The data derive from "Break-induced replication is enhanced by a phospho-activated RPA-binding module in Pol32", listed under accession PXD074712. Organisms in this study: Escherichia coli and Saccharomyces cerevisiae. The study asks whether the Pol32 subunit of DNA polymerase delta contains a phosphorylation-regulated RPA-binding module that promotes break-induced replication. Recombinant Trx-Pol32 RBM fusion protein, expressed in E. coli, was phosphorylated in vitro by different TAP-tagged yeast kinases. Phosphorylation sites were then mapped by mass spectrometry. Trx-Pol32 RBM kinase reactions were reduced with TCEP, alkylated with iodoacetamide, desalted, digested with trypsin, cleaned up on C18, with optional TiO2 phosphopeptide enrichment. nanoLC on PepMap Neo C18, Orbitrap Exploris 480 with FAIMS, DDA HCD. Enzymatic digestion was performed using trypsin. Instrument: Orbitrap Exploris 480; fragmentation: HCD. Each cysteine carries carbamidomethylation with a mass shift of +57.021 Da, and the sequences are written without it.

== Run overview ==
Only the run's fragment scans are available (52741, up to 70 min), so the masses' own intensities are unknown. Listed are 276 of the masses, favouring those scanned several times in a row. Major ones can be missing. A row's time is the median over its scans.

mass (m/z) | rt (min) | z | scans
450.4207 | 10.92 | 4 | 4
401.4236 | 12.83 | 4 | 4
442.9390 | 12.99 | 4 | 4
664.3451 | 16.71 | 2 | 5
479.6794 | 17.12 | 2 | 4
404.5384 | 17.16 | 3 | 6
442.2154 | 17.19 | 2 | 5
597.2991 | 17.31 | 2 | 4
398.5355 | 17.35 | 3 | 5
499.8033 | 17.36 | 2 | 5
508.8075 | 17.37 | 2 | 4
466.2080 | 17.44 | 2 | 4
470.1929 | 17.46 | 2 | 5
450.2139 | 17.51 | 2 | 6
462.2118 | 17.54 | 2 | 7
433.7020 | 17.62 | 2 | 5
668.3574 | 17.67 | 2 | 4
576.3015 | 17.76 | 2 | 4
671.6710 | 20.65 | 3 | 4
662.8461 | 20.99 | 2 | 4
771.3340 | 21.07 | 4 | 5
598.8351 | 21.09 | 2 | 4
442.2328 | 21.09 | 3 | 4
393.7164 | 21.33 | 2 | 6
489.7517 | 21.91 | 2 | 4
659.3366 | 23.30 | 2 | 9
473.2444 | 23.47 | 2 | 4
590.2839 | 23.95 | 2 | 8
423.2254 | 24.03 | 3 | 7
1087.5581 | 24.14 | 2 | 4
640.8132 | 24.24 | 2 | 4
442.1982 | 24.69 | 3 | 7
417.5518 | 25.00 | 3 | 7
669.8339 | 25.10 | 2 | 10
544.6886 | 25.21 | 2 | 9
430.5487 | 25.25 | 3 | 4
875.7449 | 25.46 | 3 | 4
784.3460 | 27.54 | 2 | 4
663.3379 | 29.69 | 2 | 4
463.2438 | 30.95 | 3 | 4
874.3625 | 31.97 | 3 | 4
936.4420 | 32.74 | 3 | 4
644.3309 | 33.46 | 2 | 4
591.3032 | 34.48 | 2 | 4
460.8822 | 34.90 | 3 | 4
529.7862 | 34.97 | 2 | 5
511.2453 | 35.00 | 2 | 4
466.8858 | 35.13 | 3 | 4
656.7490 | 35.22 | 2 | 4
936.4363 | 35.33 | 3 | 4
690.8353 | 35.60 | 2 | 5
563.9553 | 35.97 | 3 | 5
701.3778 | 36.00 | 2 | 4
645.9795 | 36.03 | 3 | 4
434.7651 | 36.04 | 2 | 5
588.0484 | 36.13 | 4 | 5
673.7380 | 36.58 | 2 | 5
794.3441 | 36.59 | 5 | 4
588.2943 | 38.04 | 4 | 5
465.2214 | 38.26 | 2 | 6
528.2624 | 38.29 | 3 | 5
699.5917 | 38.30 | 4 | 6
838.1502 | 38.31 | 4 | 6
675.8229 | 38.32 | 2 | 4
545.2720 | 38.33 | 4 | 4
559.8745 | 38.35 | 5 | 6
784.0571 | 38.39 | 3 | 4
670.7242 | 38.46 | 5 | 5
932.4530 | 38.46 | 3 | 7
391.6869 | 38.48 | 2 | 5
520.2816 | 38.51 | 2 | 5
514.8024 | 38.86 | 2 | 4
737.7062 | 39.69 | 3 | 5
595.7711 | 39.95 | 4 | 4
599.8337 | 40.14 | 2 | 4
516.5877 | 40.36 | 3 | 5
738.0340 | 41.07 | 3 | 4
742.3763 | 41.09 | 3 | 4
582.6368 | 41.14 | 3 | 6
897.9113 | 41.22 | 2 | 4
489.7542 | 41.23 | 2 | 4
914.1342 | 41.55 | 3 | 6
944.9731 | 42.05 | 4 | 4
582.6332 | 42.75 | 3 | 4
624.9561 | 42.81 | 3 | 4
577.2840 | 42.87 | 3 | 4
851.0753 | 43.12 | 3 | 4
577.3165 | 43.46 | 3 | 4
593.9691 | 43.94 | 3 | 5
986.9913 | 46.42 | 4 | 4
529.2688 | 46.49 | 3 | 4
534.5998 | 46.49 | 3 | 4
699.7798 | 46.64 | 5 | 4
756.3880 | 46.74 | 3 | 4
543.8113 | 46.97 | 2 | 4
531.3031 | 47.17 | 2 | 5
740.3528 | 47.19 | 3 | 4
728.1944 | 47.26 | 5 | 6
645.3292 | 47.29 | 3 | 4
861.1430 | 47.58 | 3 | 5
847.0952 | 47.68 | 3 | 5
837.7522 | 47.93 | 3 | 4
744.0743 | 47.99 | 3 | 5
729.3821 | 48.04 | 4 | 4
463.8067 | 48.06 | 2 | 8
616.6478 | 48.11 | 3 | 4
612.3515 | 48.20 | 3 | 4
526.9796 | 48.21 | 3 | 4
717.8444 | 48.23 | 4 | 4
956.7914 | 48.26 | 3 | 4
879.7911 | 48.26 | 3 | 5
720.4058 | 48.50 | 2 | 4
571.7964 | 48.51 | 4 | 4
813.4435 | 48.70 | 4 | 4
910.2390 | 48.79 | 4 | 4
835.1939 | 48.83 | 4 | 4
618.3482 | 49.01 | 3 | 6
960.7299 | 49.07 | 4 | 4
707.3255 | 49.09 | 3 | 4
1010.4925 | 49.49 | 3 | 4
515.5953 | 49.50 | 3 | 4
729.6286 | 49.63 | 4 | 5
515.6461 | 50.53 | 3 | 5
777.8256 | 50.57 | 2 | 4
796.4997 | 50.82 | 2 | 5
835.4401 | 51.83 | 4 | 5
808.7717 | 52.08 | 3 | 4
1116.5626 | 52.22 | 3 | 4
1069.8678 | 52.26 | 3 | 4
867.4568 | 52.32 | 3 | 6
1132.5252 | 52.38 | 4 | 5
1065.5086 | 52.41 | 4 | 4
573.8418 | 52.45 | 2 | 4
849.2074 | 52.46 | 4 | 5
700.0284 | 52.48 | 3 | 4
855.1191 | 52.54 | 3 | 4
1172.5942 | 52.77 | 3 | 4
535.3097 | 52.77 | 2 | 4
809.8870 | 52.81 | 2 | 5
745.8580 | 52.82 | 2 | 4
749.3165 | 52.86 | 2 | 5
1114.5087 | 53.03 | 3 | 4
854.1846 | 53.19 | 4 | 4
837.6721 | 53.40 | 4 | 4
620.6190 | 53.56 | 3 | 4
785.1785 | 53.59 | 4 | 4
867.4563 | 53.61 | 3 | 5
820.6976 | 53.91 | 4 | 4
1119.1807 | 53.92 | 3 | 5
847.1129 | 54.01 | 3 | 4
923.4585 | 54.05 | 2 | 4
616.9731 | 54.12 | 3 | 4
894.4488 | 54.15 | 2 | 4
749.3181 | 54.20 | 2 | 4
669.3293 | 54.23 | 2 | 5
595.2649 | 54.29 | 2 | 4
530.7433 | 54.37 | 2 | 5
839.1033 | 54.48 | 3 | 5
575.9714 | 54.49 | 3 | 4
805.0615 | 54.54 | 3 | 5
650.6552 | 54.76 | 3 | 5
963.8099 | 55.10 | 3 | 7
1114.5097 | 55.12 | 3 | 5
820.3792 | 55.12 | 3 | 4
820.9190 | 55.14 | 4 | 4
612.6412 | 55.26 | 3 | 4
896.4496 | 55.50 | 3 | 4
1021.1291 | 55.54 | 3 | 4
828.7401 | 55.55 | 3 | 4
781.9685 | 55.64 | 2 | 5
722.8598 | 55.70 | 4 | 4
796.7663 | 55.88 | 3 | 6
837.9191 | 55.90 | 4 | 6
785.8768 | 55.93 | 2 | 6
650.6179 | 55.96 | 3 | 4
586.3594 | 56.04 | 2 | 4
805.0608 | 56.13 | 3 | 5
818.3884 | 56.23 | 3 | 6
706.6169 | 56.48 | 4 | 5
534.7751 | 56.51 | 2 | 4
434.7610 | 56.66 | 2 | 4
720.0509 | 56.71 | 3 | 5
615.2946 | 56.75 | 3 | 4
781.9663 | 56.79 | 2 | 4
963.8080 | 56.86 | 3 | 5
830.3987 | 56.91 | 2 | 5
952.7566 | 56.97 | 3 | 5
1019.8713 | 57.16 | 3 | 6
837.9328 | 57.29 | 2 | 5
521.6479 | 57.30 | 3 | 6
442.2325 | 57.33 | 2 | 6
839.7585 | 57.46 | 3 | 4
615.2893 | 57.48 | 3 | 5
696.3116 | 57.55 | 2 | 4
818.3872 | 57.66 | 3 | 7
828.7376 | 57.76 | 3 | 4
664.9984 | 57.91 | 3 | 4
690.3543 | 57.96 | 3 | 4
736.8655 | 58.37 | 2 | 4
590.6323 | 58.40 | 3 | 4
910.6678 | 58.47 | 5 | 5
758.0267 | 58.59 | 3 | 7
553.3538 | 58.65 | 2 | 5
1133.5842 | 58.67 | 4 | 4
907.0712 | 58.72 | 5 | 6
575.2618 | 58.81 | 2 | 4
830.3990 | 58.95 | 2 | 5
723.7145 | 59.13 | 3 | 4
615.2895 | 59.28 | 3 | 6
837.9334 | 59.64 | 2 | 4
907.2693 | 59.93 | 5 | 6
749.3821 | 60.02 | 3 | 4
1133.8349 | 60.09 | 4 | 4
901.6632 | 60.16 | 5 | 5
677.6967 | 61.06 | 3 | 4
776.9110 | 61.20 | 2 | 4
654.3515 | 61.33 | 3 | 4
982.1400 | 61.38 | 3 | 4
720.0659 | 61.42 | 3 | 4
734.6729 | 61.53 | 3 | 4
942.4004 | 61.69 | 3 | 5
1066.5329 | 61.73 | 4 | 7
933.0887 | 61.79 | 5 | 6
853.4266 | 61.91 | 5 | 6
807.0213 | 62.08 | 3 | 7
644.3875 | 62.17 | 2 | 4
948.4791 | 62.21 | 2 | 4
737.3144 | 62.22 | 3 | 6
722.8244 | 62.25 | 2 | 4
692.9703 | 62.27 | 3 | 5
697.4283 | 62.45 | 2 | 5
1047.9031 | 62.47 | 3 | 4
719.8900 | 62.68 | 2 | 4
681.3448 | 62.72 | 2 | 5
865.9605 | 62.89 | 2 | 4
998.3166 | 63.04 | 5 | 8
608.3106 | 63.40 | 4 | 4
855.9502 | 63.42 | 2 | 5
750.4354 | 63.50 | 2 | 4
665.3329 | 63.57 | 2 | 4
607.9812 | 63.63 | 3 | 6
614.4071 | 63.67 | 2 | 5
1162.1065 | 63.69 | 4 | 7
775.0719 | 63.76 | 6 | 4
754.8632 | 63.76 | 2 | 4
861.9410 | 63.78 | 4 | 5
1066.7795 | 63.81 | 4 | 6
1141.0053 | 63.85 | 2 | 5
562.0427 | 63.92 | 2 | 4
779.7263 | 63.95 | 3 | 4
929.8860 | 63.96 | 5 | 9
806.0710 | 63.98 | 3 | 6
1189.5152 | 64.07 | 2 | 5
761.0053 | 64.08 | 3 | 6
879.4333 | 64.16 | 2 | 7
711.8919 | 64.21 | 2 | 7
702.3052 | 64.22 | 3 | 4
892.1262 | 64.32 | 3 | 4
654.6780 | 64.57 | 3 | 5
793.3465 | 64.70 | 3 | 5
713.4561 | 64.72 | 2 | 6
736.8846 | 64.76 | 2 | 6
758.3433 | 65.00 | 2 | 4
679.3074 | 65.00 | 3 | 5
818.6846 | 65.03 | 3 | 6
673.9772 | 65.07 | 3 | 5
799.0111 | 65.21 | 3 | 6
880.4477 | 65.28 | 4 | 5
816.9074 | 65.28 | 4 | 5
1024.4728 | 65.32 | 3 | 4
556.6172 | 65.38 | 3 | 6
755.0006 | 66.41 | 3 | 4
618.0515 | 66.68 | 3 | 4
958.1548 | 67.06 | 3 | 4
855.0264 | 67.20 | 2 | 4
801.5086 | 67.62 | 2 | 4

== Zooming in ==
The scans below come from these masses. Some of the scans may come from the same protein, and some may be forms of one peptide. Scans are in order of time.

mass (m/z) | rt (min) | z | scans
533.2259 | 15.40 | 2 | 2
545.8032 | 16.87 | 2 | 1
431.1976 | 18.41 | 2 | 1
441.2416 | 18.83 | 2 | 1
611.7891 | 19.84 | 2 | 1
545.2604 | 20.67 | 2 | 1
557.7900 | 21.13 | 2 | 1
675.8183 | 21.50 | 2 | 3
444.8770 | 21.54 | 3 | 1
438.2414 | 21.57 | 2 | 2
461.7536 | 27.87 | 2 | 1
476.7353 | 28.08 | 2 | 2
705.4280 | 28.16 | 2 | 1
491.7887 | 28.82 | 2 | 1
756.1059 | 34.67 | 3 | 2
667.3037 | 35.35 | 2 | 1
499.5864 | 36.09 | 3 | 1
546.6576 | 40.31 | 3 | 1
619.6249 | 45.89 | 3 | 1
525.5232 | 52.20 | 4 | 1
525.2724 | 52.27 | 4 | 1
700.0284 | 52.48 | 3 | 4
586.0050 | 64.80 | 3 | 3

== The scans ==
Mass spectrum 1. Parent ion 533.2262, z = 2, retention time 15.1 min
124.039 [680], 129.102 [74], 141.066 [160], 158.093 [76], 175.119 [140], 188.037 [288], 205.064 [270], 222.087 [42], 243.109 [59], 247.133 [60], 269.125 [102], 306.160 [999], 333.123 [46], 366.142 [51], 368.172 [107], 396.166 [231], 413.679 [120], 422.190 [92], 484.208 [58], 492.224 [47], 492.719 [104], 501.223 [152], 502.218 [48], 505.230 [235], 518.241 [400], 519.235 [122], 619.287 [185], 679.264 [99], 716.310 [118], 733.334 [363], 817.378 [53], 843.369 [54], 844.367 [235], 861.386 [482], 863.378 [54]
Peak labels:
mz,ion
306.160,y2
861.386,y7
518.241,y4
733.334,y6
205.064,b2
844.367,y7-NH3
619.287,y5
141.066,b2-CH4SO
175.119,y1
716.310,y6-NH3
269.125,b3-CH4SO
422.190,y7-H2O++
158.093,y1-NH3
243.109,int QN
333.123,b3
First choice: GM[+15.9949]QNTPDMR
Posterior probability: 99%

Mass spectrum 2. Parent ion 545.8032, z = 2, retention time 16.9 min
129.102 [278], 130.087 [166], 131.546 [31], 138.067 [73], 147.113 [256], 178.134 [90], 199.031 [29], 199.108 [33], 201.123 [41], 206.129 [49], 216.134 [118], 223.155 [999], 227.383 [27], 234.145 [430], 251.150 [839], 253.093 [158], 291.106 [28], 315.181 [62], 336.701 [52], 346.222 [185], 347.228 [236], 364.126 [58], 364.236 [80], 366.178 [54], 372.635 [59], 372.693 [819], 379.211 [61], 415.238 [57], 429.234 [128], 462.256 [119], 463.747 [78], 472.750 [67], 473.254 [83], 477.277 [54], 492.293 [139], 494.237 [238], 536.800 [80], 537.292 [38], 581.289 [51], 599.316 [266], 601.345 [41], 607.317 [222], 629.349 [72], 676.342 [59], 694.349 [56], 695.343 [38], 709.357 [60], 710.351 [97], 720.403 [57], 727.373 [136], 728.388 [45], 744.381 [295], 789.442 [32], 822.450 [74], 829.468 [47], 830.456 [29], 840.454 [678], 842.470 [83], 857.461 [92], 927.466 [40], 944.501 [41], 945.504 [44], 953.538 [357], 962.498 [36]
Peak labels:
mz,ion
223.155,a2
251.150,b2
372.693,b6++
840.454,y7
234.145,y2
953.538,y8
744.381,b6
129.102,y1-H2O
599.316,y5
147.113,y1
494.237,int LQHD
347.228,y3
346.222,b3-H2O
130.087,y1-NH3
253.093,int HD
492.293,b4
727.373,y6
429.234,b7++
462.256,y4
216.134,y2-H2O
710.351,y6-NH3
857.461,b7
364.236,b3
536.800,precursor-H2O++
463.747,b8-H2O++
822.450,y7-H2O
629.349,b5
472.750,b8++
315.181,b5++
379.211,int LQH
709.357,y6-H2O
366.178,int HDL
477.277,y8++
829.468,a7
945.504,b8 M+1
201.123,int LS
944.501,b8
927.466,b8-NH3
537.292,precursor-NH3++
First choice: HLLQHDLSK
Posterior probability: 99%

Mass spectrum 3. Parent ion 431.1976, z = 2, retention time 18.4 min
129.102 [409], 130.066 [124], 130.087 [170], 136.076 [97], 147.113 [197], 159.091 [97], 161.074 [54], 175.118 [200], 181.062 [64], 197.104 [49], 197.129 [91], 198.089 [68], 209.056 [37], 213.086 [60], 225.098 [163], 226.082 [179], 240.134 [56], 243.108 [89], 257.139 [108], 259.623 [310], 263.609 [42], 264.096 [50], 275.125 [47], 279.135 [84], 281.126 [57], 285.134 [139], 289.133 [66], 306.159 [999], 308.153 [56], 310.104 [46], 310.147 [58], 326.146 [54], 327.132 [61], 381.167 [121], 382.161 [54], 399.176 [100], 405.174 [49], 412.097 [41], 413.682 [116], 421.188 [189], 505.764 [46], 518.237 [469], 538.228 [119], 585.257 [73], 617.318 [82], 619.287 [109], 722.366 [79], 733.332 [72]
Compared with scan 1, this peptide measures about 204.06 Da lighter. The peaks in common include that scan's y1, y2, y4, y5 and y6.
Peak labels:
mz,ion
306.159,y2
518.237,y4
259.623,y4++
175.118,y1
421.188,y3
226.082,b2-NH3
225.098,b2-H2O
538.228,b5-H2O
619.287,y5
243.108,b2
733.332,y6
289.133,y2-NH3
327.132,b3-NH3
213.086,int PD
310.147,y5++
326.146,b3-H2O
First choice: QNTPDMR
Posterior probability: 99%

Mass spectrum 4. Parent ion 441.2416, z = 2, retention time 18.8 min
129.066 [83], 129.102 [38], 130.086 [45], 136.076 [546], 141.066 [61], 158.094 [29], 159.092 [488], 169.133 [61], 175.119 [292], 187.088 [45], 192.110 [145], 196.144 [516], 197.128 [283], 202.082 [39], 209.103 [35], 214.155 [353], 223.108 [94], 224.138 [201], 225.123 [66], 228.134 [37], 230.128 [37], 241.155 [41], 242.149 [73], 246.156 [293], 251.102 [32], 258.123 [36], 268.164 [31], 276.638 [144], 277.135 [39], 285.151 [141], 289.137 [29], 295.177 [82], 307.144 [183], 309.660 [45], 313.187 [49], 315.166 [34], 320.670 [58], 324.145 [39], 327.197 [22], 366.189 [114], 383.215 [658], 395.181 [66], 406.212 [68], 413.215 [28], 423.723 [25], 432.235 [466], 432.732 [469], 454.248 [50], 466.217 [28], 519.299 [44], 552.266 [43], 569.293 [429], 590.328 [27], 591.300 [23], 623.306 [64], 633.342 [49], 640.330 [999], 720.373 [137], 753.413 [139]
Peak labels:
mz,ion
640.330,y5
383.215,y3
159.092,imm W
432.732,precursor-H2O++ M+1
432.235,precursor-H2O++
569.293,y4
214.155,a2
246.156,y2
175.119,y1
224.138,b2-H2O
276.638,y4-NH3++
285.151,y4++
753.413,y6
366.189,y3-NH3
295.177,b3-H2O
242.149,b2
225.123,b2-NH3
395.181,int AWH
623.306,y5-NH3
320.670,y5++
313.187,b3
309.660,b5-H2O++
552.266,y4-NH3
324.145,int WH
230.128,int AW-CO
258.123,int AW
209.103,int HA
158.094,y1-NH3
466.217,int AWHA
First choice: QLAWHAR
Posterior probability: 99%

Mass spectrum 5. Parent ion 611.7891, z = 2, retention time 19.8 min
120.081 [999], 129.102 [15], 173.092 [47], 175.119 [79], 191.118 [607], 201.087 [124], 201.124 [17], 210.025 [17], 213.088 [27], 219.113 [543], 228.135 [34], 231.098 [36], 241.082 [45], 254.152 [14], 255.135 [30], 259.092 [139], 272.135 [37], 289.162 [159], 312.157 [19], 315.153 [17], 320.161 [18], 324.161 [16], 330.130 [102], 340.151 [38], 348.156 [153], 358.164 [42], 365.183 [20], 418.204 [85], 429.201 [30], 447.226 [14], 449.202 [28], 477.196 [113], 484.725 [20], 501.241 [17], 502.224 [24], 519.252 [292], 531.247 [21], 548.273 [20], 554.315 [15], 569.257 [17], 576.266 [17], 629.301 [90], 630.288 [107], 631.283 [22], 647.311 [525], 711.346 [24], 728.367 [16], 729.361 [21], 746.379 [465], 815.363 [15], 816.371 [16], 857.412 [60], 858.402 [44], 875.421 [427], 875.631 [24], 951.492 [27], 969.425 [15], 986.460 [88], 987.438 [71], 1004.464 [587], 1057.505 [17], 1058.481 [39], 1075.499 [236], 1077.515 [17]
Peak labels:
mz,ion
120.081,imm F
191.118,a2
1004.464,y8
219.113,b2
647.311,y5
746.379,y6
875.421,y7
519.252,y4
1075.499,y9
289.162,y2
348.156,b3
259.092,int EE
201.087,int AE
477.196,b4
630.288,y5-NH3
330.130,int AEE
629.301,y5-H2O
986.460,y8-H2O
418.204,y3
175.119,y1
987.438,y8-NH3
857.412,y7-H2O
173.092,int AE-CO
241.082,int EE-H2O
858.402,y7-NH3
358.164,int EEV
1058.481,y9-NH3
340.151,int EEV-H2O
272.135,y2-NH3
231.098,int TE
228.135,int VQ
429.201,int AEEV
449.202,a4
213.088,int TE-H2O
502.224,y4-NH3
365.183,y6-NH3++
548.273,a5
320.161,a3
576.266,b5
315.153,y5-H2O++
501.241,y4-H2O
324.161,y5++
728.367,y6-H2O
First choice: FAEEVQTENR
Posterior probability: 99%

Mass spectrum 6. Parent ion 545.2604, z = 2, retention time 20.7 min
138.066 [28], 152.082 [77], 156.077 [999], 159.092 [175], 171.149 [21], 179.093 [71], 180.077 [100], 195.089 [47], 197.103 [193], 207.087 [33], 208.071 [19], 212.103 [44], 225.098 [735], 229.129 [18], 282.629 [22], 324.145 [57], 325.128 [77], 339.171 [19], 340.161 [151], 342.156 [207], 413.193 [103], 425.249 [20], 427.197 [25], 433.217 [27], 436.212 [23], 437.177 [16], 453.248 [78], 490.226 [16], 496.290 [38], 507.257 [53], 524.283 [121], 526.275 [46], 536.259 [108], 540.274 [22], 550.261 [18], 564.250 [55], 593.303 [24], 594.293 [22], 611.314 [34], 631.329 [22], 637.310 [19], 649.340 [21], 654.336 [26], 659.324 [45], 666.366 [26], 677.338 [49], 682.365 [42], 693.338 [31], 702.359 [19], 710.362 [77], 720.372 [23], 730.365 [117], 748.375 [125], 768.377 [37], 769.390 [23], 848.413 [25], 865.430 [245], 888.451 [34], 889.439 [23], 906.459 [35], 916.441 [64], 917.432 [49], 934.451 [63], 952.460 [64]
Peak labels:
mz,ion
156.077,y1
225.098,b2
865.430,y7
342.156,y2
197.103,a2
159.092,imm W
340.161,int PNQ
748.375,b7
524.283,int PNQLA
730.365,b7-H2O
536.259,precursor-H2O++
413.193,y3
453.248,int PNQL
710.362,int PNQLAW
916.441,b8-H2O
952.460,y8
934.451,b8
324.145,y2-H2O
564.250,b5
677.338,b6
917.432,b8-NH3
526.275,y4
659.324,b6-H2O
212.103,int PN
768.377,y6
906.459,a8
207.087,b2-H2O
138.066,y1-H2O
433.217,y7++
654.336,y5
720.372,a7
282.629,b5++
649.340,a6
339.171,b6++
637.310,y5-NH3
First choice: HSPNQLAWH
Posterior probability: 90%

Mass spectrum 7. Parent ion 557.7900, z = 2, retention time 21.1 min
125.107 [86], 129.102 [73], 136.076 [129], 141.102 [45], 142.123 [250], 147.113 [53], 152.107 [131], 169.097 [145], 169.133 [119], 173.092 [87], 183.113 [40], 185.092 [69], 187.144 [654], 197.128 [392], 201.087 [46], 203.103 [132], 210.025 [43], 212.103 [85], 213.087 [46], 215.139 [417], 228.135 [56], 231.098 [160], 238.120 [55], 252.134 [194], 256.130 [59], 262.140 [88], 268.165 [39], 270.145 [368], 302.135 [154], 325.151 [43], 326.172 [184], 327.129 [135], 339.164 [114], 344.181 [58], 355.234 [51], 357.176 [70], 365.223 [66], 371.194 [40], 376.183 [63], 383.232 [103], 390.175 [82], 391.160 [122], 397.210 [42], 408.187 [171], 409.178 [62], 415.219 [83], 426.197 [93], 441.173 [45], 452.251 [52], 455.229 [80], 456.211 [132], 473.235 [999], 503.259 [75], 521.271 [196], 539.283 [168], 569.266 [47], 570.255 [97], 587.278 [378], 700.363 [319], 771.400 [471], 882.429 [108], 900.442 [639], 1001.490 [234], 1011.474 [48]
Peak labels:
mz,ion
473.235,y4
187.144,a2
900.442,y8
771.400,y7
215.139,b2
197.128,b2-H2O
587.278,y5
700.363,y6
1001.490,y9
326.172,b3-H2O
231.098,int TE
302.135,int TEA
327.129,int PND
456.211,y4-NH3
203.103,int TE-CO
882.429,y8-H2O
570.255,y5-NH3
262.140,y2
173.092,int EA-CO
212.103,int NP
415.219,b4
455.229,y4-H2O
129.102,y1-H2O
376.183,y3
344.181,b3
228.135,int LN
147.113,y1
569.266,y5-H2O
201.087,int EA
213.087,int TE-H2O
441.173,int NPND
397.210,b4-H2O
First choice: LTEALNPNDK
Posterior probability: 99%

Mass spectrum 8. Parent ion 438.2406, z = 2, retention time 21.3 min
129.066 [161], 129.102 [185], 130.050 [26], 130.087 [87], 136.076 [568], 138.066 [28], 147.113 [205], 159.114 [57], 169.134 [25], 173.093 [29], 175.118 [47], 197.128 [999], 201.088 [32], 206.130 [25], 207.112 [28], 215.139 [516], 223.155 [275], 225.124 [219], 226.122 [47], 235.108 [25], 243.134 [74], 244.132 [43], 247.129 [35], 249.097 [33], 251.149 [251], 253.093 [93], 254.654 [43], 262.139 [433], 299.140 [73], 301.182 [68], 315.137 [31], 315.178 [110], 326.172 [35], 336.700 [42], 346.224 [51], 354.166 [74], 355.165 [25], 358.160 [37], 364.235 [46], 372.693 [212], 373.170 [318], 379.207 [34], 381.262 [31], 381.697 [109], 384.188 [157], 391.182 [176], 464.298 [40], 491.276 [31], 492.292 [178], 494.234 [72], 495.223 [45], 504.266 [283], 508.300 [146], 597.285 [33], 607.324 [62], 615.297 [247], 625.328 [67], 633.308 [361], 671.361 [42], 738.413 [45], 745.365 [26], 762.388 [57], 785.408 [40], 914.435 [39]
Against scan 2, the neutral mass is about 215.13 Da lighter. Recurring here: that scan's b2, b3, b4, b5++ and b6++. Shifted by that mass: that scan's y4 to 247.129 (y2 here), y5 to 384.188 (y3 here), y7 to 625.328 (y5 here), y8 to 738.413 (y6 here).
Peak labels:
mz,ion
223.155,a2
251.149,b2
372.693,b6++
492.292,b4
384.188,y3
315.178,b5++
494.234,y4-H2O
625.328,y5
607.324,y5-H2O
346.224,b3-H2O
364.235,b3
738.413,y6
495.223,y4-NH3
464.298,a4
247.129,y2
379.207,int LQH
First choice: HLLQHDL
Posterior probability: 99%

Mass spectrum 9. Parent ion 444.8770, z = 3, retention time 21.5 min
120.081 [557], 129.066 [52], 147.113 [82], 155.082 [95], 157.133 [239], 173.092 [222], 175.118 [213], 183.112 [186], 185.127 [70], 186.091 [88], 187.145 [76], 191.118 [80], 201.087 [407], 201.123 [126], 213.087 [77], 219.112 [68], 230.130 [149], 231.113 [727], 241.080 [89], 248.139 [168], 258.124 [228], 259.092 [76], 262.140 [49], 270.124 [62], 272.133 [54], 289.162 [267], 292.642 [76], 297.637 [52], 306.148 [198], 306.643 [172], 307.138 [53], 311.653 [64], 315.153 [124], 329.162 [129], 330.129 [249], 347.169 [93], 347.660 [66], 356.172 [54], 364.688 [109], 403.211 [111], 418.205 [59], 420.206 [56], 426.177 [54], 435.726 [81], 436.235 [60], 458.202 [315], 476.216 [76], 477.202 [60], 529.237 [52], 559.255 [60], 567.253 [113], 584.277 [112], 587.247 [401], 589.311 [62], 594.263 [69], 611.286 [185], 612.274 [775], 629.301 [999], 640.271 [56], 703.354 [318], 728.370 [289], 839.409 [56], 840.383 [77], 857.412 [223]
Against scan 5, the neutral mass is about 110.05 Da heavier. The peaks in common include that scan's y1, y2 and y3. Moved by the same mass: that scan's y4 to 629.301 (y5 here).
Peak labels:
mz,ion
629.301,y5
612.274,y5-NH3
120.081,imm F
201.087,int AE
587.247,b5-H2O
458.202,b4-H2O
728.370,y6
289.162,y2
330.129,int AEE
258.124,b2-H2O
857.412,y7
173.092,int AE-CO
175.118,y1
306.148,y5-H2O++
611.286,y5-H2O
306.643,y5-NH3++
248.139,a2
329.162,b3-H2O
315.153,y5++
364.688,y6++
347.169,b3
241.080,int EE-H2O
191.118,int FA-CO
840.383,y7-NH3
213.087,int T[-18.0106]E
476.216,b4
259.092,int EE
219.112,int FA
477.202,int FAEE
418.205,y3
839.409,y7-H2O
420.206,y7-H2O++
272.133,y2-NH3
356.172,y6-NH3++
First choice: QFAEEVQT[-18.0106]ENR
Posterior probability: 85%

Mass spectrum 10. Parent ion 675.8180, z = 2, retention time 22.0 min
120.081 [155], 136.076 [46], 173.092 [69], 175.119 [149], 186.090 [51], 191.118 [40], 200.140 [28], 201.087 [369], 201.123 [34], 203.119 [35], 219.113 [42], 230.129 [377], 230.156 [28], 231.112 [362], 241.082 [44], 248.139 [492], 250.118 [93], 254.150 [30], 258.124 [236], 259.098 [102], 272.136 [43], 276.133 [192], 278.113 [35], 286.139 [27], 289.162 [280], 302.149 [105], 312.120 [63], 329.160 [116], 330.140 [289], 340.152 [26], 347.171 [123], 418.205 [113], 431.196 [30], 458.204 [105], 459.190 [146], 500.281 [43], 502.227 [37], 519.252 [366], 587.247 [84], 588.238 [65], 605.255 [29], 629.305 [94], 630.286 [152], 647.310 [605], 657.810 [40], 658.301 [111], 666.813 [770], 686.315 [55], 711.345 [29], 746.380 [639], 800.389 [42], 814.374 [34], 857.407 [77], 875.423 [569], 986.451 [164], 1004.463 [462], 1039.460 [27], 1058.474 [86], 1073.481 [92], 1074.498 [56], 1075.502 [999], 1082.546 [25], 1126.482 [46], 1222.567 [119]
Compared with scan 9, this peptide measures about 18.01 Da heavier. Recurring here: that scan's b3, y1, y2 and y3. Shifted by that mass: that scan's y5 to 647.310, y6 to 746.380, y7 to 875.423.
Peak labels:
mz,ion
1075.502,y9
666.813,precursor-H2O++
746.380,y6
647.310,y5
875.423,y7
248.139,a2
1004.463,y8
201.087,int AE
519.252,y4
289.162,y2
258.124,b2-H2O
276.133,b2
986.451,y8-H2O
120.081,imm F
630.286,y5-NH3
175.119,y1
459.190,b4-NH3
347.171,b3
1222.567,y10
329.160,b3-H2O
418.205,y3
458.204,b4-H2O
629.305,y5-H2O
1058.474,y9-NH3
587.247,b5-H2O
857.407,y7-H2O
173.092,int AE-CO
686.315,b6-H2O
272.136,y2-NH3
219.113,int FA
191.118,int FA-CO
502.227,y4-NH3
814.374,b7-H2O
605.255,b5
First choice: QFAEEVQTENR
Posterior probability: 99%

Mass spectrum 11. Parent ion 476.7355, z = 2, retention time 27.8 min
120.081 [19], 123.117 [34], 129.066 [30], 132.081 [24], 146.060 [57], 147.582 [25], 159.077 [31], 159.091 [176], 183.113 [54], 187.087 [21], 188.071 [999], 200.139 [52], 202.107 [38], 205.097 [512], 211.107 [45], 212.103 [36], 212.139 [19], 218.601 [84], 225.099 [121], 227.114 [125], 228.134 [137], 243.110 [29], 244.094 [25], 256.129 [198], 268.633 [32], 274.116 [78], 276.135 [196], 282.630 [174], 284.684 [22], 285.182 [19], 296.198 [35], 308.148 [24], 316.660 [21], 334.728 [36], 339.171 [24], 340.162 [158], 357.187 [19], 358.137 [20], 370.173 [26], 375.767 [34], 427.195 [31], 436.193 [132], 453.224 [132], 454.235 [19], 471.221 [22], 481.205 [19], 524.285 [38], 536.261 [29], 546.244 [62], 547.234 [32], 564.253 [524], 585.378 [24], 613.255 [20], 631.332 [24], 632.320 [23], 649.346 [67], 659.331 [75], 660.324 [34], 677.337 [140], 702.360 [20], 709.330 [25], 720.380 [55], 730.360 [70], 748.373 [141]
Compared with scan 6, this peptide measures about 137.05 Da lighter. Shared peaks include that scan's b2, b5, b5++, b6, b6++ and b7. Shifted by that mass: that scan's y3 to 276.135 (y2 here).
Peak labels:
mz,ion
564.253,b5
205.097,y1
276.135,y2
159.091,imm W
282.630,b5++
340.162,int PNQ
748.373,b7
677.337,b6
436.193,b4
225.099,b2
218.601,b4++
274.116,b5-NH3++
659.331,b6-H2O
730.360,b7-H2O
649.346,a6
546.244,b5-H2O
720.380,a7
524.285,int PNQLA
212.103,int PN
427.195,int SPNQ
536.261,a5
243.110,int NQ
339.171,b6++
187.087,y1-H2O
First choice: HSPNQLAW
Posterior probability: 99%

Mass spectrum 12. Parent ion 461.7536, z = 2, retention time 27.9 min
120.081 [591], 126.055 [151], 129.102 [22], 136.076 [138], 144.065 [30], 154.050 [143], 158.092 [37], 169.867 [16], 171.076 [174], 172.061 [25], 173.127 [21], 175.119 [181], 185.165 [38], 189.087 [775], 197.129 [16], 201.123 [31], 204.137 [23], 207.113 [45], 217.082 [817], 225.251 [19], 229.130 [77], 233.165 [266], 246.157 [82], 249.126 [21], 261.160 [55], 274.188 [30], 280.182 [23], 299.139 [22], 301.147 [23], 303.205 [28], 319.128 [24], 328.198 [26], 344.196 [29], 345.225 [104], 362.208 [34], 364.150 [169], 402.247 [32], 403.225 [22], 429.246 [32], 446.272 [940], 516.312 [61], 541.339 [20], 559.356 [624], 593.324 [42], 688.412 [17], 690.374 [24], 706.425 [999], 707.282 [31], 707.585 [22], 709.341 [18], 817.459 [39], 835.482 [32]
Peak labels:
mz,ion
706.425,y6
446.272,y4
217.082,b2
189.087,a2
559.356,y5
120.081,imm F
233.165,int FI-CO
175.119,y1
364.150,b3
345.225,y3
246.157,y2
229.130,y2-NH3
261.160,int FI
817.459,y7-H2O
158.092,y1-NH3
362.208,int FIT
429.246,y4-NH3
201.123,int TV
344.196,int FIT-H2O
328.198,y3-NH3
280.182,y5++
173.127,int TV-CO
688.412,y6-H2O
First choice: SEFITVAR
Posterior probability: 90%

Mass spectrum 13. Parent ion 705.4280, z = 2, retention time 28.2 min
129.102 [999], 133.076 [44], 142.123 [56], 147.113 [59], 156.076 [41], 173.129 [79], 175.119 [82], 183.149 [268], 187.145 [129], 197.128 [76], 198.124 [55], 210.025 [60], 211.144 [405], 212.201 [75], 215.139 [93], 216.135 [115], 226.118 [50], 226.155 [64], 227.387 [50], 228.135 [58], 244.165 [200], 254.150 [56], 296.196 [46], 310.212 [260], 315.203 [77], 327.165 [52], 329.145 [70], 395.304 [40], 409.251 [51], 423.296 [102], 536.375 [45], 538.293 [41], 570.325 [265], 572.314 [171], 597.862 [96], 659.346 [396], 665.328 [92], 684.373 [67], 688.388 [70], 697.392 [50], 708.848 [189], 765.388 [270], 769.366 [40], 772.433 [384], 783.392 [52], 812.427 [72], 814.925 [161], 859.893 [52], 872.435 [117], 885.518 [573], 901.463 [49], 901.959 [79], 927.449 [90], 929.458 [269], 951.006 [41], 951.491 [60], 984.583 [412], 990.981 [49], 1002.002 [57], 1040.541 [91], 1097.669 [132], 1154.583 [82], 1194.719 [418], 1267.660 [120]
Peak labels:
mz,ion
885.518,y8
1194.719,y11
984.583,y9
659.346,y6
772.433,y7
310.212,int PLV
572.314,y5
1097.669,y10
216.135,b2
423.296,int PLVL
597.862,y11++
175.119,y1
198.124,b2-H2O
First choice: SKPLVLLSPQATR
Posterior probability: 99%

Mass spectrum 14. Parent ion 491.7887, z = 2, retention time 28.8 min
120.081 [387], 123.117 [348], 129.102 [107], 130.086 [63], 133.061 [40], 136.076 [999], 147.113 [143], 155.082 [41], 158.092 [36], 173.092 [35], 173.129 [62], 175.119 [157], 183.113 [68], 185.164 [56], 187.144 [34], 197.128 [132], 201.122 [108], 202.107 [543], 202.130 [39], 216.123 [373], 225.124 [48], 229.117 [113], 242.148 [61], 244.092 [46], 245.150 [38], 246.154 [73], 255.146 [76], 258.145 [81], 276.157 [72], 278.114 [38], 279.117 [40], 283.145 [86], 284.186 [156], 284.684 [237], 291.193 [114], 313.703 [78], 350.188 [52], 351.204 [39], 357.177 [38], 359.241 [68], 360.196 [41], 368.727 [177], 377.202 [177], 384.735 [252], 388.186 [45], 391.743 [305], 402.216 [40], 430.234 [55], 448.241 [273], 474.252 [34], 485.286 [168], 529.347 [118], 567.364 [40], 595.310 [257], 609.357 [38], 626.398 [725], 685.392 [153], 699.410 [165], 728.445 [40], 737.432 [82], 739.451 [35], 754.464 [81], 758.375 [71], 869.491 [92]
Peak labels:
mz,ion
626.398,y6
175.119,y1
529.347,y5
229.117,b2
201.122,a2
869.491,y8
737.432,b7
754.464,y7
313.703,y6++
246.154,y2
359.241,y3
357.177,b3
158.092,y1-NH3
First choice: LDQPGLLAR
Posterior probability: 99%

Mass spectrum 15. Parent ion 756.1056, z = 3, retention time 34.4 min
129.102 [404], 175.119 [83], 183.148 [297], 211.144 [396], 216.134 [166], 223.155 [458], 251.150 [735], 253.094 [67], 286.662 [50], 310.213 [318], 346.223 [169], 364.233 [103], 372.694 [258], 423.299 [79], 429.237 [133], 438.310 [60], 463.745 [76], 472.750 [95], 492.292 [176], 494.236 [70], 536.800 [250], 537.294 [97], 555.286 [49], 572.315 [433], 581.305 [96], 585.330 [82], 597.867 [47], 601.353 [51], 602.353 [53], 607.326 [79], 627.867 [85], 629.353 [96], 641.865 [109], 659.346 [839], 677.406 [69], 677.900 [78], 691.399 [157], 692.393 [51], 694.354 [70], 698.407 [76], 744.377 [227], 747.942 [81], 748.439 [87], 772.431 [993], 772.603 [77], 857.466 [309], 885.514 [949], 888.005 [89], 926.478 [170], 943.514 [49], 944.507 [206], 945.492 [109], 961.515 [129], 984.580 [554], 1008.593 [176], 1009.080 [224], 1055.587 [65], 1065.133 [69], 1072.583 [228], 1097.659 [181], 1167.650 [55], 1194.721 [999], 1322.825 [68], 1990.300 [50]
Against scan 13, the neutral mass is about 856.45 Da heavier. The peaks in common include that scan's y5, y6, y7, y8, y9, y10, y11 and y11++. Moved by the same mass: scan 13's b2 to 1072.583 (b9 here).
Peak labels:
mz,ion
1194.721,y11
772.431,y7
885.514,y8
659.346,y6
251.150,b2
984.580,y9
223.155,a2
572.315,y5
211.144,int PL
310.213,int PLV
857.466,b7
183.148,int PL-CO
372.694,b6++
536.800,b9++
1072.583,b9
744.377,b6
944.507,b8
1097.659,y10
1008.593,y18++
492.292,b4
926.478,b8-H2O
346.223,b3-H2O
216.134,int SK
691.399,b12++
429.237,b7++
641.865,b11++
364.233,b3
629.353,b5
472.750,b8++
888.005,y16++
748.439,b13++ M+1
175.119,y1
585.330,b10++
747.942,b13++
423.299,int PLVL
463.745,b8-H2O++
494.236,int LQHD
1065.133,y19++
1322.825,y12
253.094,int HD
438.310,int KPLV
601.353,a5
286.662,y5++
555.286,y5-NH3
943.514,y17-NH3++
597.867,y11++
First choice: HLLQHDLSKPLVLLSPQATR
Posterior probability: 99%

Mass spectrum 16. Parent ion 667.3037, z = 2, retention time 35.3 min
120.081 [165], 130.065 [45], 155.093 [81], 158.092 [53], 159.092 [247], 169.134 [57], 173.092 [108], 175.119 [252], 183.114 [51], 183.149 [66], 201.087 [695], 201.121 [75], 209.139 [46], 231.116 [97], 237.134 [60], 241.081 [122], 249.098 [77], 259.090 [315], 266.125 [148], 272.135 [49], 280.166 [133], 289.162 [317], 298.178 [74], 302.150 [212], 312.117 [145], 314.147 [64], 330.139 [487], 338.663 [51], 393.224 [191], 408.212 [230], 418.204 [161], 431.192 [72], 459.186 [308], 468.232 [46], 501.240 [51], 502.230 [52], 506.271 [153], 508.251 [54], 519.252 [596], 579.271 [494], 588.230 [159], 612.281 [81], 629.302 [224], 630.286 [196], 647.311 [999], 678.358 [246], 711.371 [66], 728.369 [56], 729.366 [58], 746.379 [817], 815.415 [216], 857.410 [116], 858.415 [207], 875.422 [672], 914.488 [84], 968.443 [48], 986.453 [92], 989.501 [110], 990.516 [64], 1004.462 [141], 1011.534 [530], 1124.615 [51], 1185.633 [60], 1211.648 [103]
Compared with scan 10, this peptide measures about 17.03 Da lighter. Recurring here: that scan's y1, y2, y3, y4, y5, y6, y7 and y8. Shifted by that mass: that scan's b5 to 588.230.
Peak labels:
mz,ion
647.311,y5
746.379,y6
201.087,int AE
875.422,y7
519.252,y4
289.162,y2
259.090,int EE
459.186,b4
175.119,y1
629.302,y5-H2O
302.150,a3
630.286,y5-NH3
120.081,imm F
418.204,y3
588.230,b5
1004.462,y8
241.081,int EE-H2O
857.410,y7-H2O
173.092,int AE-CO
986.453,y8-H2O
431.192,a4
728.369,y6-H2O
158.092,y1-NH3
502.230,y4-NH3
501.240,y4-H2O
272.135,y2-NH3
First choice: [-17.0265]-QFAEEVQTENR
Posterior probability: 99%
Probable co-eluting peptide: HQQGQPLSLPVHVADAFR (3+, m/z 667.35): b2 266.125, y3 393.224, y4 508.251, y6 678.358, y7 815.415, y8 914.488, y9 1011.534, y10 1124.615, b11 1185.633, y11 1211.648

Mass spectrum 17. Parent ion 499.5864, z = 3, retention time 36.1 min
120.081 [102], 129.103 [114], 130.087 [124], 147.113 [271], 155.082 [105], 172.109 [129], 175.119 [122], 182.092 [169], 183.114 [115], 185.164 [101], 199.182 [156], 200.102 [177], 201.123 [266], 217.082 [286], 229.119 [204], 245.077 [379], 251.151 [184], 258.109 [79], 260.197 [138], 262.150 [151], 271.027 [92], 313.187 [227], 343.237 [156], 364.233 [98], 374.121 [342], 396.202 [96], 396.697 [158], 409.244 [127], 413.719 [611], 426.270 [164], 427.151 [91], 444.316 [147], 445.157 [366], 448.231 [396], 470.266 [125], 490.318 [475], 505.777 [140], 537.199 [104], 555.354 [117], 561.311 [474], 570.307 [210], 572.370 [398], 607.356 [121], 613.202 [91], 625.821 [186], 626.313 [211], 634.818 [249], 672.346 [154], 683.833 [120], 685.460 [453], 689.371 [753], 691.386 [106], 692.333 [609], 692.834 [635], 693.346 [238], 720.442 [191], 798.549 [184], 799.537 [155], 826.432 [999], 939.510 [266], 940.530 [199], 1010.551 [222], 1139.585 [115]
Peak labels:
mz,ion
826.432,y6
689.371,y5
692.834,y11++ M+1
413.719,y6++
692.333,y11++
561.311,y4
448.231,y3
245.077,int DE
445.157,int DEEA
374.121,int DEE
217.082,int DE-CO
201.123,a2
939.510,y7
634.818,y10++
1010.551,y8
626.313,y10-NH3++
570.307,y9++
229.119,b2
625.821,y10-H2O++
251.151,int LH
672.346,y5-NH3
262.150,y2
505.777,y8++
470.266,y7++
175.119,y1
683.833,y11-NH3++
1139.585,y9
First choice: IDEEALHQIWSR
Posterior probability: 99%

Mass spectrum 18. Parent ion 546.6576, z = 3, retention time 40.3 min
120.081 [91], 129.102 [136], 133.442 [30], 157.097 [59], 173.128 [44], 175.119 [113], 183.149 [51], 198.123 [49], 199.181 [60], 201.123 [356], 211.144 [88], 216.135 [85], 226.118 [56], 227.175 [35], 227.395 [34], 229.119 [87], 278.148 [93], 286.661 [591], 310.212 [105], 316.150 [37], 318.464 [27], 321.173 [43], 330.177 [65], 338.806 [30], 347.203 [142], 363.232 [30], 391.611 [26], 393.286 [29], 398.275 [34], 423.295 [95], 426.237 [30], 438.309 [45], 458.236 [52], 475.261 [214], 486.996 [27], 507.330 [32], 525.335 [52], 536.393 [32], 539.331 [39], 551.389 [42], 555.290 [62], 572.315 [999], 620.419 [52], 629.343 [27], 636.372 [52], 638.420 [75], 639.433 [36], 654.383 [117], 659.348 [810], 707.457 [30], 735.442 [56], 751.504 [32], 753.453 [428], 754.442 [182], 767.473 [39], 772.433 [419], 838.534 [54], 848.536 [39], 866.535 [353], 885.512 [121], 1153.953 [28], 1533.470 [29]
Against scan 13, this peptide measures about 228.11 Da heavier. The peaks in common include scan 13's y1, y5, y6, y7 and y8.
Peak labels:
mz,ion
572.315,y5
659.348,y6
286.661,y5++
753.453,b7
772.433,y7
201.123,a2
866.535,b8
475.261,y4
347.203,y3
885.512,y8
654.383,b6
175.119,y1
310.212,int PLV
423.295,int PLVL
278.148,y5-NH3++
211.144,int PL
229.119,b2
216.135,int SK
330.177,y6++
555.290,y5-NH3
199.181,int LL-CO
226.118,int PQ
735.442,b7-H2O
838.534,a8
636.372,b6-H2O
458.236,y4-NH3
183.149,int PL-CO
198.123,int PQ-CO
438.309,int KPLV
321.173,y6-H2O++
316.150,b3
227.175,int LL
426.237,b4-H2O
First choice: DLSKPLVLLSPQATR
Posterior probability: 99%

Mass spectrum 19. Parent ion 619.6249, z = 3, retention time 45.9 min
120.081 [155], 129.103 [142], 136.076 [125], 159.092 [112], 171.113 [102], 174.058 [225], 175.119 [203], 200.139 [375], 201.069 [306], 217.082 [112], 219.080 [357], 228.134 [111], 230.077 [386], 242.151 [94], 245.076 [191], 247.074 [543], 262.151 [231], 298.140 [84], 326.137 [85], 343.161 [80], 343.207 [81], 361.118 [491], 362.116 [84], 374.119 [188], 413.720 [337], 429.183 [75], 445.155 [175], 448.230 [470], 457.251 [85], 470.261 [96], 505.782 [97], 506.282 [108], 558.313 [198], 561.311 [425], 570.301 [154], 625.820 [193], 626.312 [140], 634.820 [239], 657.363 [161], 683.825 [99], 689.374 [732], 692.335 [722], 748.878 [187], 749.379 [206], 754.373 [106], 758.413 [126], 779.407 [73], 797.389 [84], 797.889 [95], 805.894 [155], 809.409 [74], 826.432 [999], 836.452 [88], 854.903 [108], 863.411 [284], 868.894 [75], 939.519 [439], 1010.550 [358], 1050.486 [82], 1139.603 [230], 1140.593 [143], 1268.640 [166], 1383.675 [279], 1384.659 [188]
Compared with scan 17, this peptide measures about 360.12 Da heavier. The peaks in common include scan 17's y7, y7++, y8, y8++, y9, y9++, y10++ and y11++.
Peak labels:
mz,ion
826.432,y6
689.374,y5
692.335,y11++
247.074,b2
361.118,b3
448.230,y3
939.519,y7
561.311,y4
230.077,int DN
200.139,int NI-CO
1010.550,y8
219.080,a2
413.720,y6++
863.411,y14++
1383.675,y11
634.820,y10++
262.151,y2
1139.603,y9
749.379,y12++ M+1
175.119,y1
625.820,y10-H2O++
245.076,int DE
374.119,int DEE
748.878,y12++
445.155,int DEEA
1268.640,y10
805.894,y13++
570.301,y9++
626.312,y10-NH3++
159.092,imm W
217.082,int DE-CO
228.134,int NI
854.903,y14-NH3++
506.282,y8++ M+1
683.825,y11-NH3++
505.782,y8++
470.261,y7++
797.889,y13-NH3++ M+1
242.151,int QI
797.389,y13-NH3++
343.161,int DNI
809.409,y6-NH3
First choice: MDNIDEEALHQIWSR
Posterior probability: 99%

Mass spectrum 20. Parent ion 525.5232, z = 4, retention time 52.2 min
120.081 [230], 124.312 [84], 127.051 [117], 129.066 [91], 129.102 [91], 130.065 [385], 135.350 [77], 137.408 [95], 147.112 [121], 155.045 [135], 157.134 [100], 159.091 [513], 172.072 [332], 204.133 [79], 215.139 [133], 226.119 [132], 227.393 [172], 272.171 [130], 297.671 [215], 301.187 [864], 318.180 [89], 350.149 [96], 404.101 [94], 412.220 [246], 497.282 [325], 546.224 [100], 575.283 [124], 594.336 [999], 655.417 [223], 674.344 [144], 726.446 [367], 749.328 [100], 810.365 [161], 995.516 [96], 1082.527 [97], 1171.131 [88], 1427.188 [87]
Peak labels:
mz,ion
594.336,y5
159.091,imm W
497.282,y4
120.081,imm F
297.671,y5++
674.344,b6
272.171,y2
575.283,b5
1082.527,y9
995.516,y8
318.180,b3
First choice: FGLEQVLTQSSWQPPQPR selected as M+1
Posterior probability: 90%

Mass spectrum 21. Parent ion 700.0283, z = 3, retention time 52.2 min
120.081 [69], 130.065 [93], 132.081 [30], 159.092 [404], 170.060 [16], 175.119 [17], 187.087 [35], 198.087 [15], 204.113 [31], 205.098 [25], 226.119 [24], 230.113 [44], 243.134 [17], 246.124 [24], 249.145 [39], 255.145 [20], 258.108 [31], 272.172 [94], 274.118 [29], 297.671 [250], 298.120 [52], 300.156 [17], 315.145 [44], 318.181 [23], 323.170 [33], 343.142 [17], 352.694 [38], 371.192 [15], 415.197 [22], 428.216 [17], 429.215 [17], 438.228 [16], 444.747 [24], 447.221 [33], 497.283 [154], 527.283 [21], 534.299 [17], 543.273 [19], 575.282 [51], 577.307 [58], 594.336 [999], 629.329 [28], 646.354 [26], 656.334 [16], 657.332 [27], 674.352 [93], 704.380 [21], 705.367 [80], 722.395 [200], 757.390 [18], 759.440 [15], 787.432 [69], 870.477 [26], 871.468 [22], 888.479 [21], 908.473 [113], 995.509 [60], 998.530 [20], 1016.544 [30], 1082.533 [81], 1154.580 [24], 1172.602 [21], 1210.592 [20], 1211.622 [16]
Peak labels:
mz,ion
594.336,y5
159.092,imm W
297.671,y5++
722.395,y6
497.283,y4
908.473,y7
272.172,y2
674.352,b6
1082.533,y9
705.367,y6-NH3
787.432,b7
120.081,imm F
995.509,y8
577.307,y5-NH3
575.282,b5
230.113,int TQ
315.145,int WQ
249.145,y4++
187.087,b2-H2O
447.221,b4
323.170,int QPP
258.108,int EQ
1016.544,b9
274.118,int SW
657.332,b6-NH3
646.354,a6
870.477,b8-H2O
205.098,b2
246.124,int SW-CO
226.119,int QP
318.181,b3
888.479,b8
1172.602,b11-H2O
998.530,b9-H2O
255.145,y2-NH3
1210.592,y10
429.215,b4-H2O
428.216,int GLEQ
175.119,y1
243.134,int LE
300.156,int GLE
759.440,a7
371.192,int LEQ
First choice: FGLEQVLTQSSWQPPQPR
Posterior probability: 99%

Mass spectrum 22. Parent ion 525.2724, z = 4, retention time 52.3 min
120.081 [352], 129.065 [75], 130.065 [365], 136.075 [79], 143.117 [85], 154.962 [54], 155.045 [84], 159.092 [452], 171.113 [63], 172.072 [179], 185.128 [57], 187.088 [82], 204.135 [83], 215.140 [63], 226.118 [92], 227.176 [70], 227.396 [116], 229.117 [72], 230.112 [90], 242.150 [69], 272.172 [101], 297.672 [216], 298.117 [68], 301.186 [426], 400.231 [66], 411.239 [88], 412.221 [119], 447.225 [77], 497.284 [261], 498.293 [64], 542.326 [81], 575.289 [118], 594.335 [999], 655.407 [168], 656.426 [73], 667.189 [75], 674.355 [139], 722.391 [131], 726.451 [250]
Same neutral mass as scan 21, at another charge and at about the same time. Shared peaks include that scan's b4, b5, b6, y2, y4, y5, y5++ and y6.
Peak labels:
mz,ion
594.335,y5
159.092,imm W
120.081,imm F
497.284,y4
297.672,y5++
674.355,b6
722.391,y6
575.289,b5
272.172,y2
226.118,int QP
230.112,int TQ
143.117,int GL-CO
187.088,b2-H2O
447.225,b4
400.231,y3
171.113,int GL
215.140,int LT
First choice: FGLEQVLTQSSWQPPQPR
Posterior probability: 90%

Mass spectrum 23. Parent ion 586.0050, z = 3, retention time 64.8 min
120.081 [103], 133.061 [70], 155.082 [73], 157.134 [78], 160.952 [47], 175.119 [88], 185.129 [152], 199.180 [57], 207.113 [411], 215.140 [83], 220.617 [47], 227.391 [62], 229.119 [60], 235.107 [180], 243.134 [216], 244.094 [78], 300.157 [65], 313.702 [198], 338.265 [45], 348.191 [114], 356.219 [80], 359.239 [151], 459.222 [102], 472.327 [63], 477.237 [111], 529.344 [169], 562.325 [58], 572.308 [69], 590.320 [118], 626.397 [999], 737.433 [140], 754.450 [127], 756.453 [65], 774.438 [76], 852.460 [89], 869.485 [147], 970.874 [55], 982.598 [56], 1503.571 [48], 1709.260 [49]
Against scan 14, the neutral mass is about 773.43 Da heavier. The peaks in common include scan 14's y1, y3, y5, y6, y6++, y7 and y8.
Peak labels:
mz,ion
626.397,y6
207.113,a2
243.134,int LE
313.702,y6++
235.107,b2
529.344,y5
185.129,int IA
359.239,y3
869.485,y8
737.433,y7-NH3
754.450,y7
590.320,b5
348.191,b3
477.237,b4
120.081,imm F
459.222,b4-H2O
852.460,y8-NH3
175.119,y1
215.140,int LE-CO
356.219,int LEL
244.094,int DQ
157.134,int IA-CO
774.438,b7
155.082,int PG
572.308,b5-H2O
300.157,int ALD
472.327,y4
229.119,int LD
562.325,a5
First choice: SFLELIALDQPGLLAR
Posterior probability: 99%

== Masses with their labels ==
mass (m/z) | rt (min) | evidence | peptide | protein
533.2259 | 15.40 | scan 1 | GM[+15.9949]QNTPDMR | glnD
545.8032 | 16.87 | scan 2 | HLLQHDLSK | glnD
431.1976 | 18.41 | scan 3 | QNTPDMR | glnD
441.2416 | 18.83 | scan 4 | QLAWHAR | glnD
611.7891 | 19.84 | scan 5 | FAEEVQTENR | glnD
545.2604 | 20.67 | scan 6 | HSPNQLAWH | glnD
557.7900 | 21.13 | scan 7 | LTEALNPNDK | glnD
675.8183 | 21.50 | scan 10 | QFAEEVQTENR | glnD
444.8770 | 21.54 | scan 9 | QFAEEVQT[-18.0106]ENR | glnD
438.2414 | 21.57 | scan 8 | HLLQHDL | glnD
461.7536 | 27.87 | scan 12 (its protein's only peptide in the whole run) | SEFITVAR | atpH (rests on one peptide)
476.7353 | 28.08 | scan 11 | HSPNQLAW | glnD
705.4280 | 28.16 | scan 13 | SKPLVLLSPQATR | glnD
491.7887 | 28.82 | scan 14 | LDQPGLLAR | glnD
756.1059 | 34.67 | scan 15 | HLLQHDLSKPLVLLSPQATR | glnD
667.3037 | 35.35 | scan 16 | [-17.0265]-QFAEEVQTENR | glnD
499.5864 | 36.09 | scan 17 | IDEEALHQIWSR | glnD
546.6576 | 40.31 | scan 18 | DLSKPLVLLSPQATR | glnD
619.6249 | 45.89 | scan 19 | MDNIDEEALHQIWSR | glnD
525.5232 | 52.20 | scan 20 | FGLEQVLTQSSWQPPQPR selected as M+1 | glnD
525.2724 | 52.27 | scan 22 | FGLEQVLTQSSWQPPQPR | glnD
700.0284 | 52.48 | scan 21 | FGLEQVLTQSSWQPPQPR | glnD
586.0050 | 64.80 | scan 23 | SFLELIALDQPGLLAR | glnD

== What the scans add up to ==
- Scans 1, 2, 3, 4, 5, 6, 7, 8, 9, 10, 11, 13, 14, 15, 16, 17, 18, 19, 20, 21, 22 and 23: 18 peptides of Bifunctional uridylyltransferase/uridylyl-removing enzyme (glnD, P27249). These scans cover residues 576-586, 628-636, 652-666, 675-705, 772-789, 815-830 and 880-889 of its 890 residues.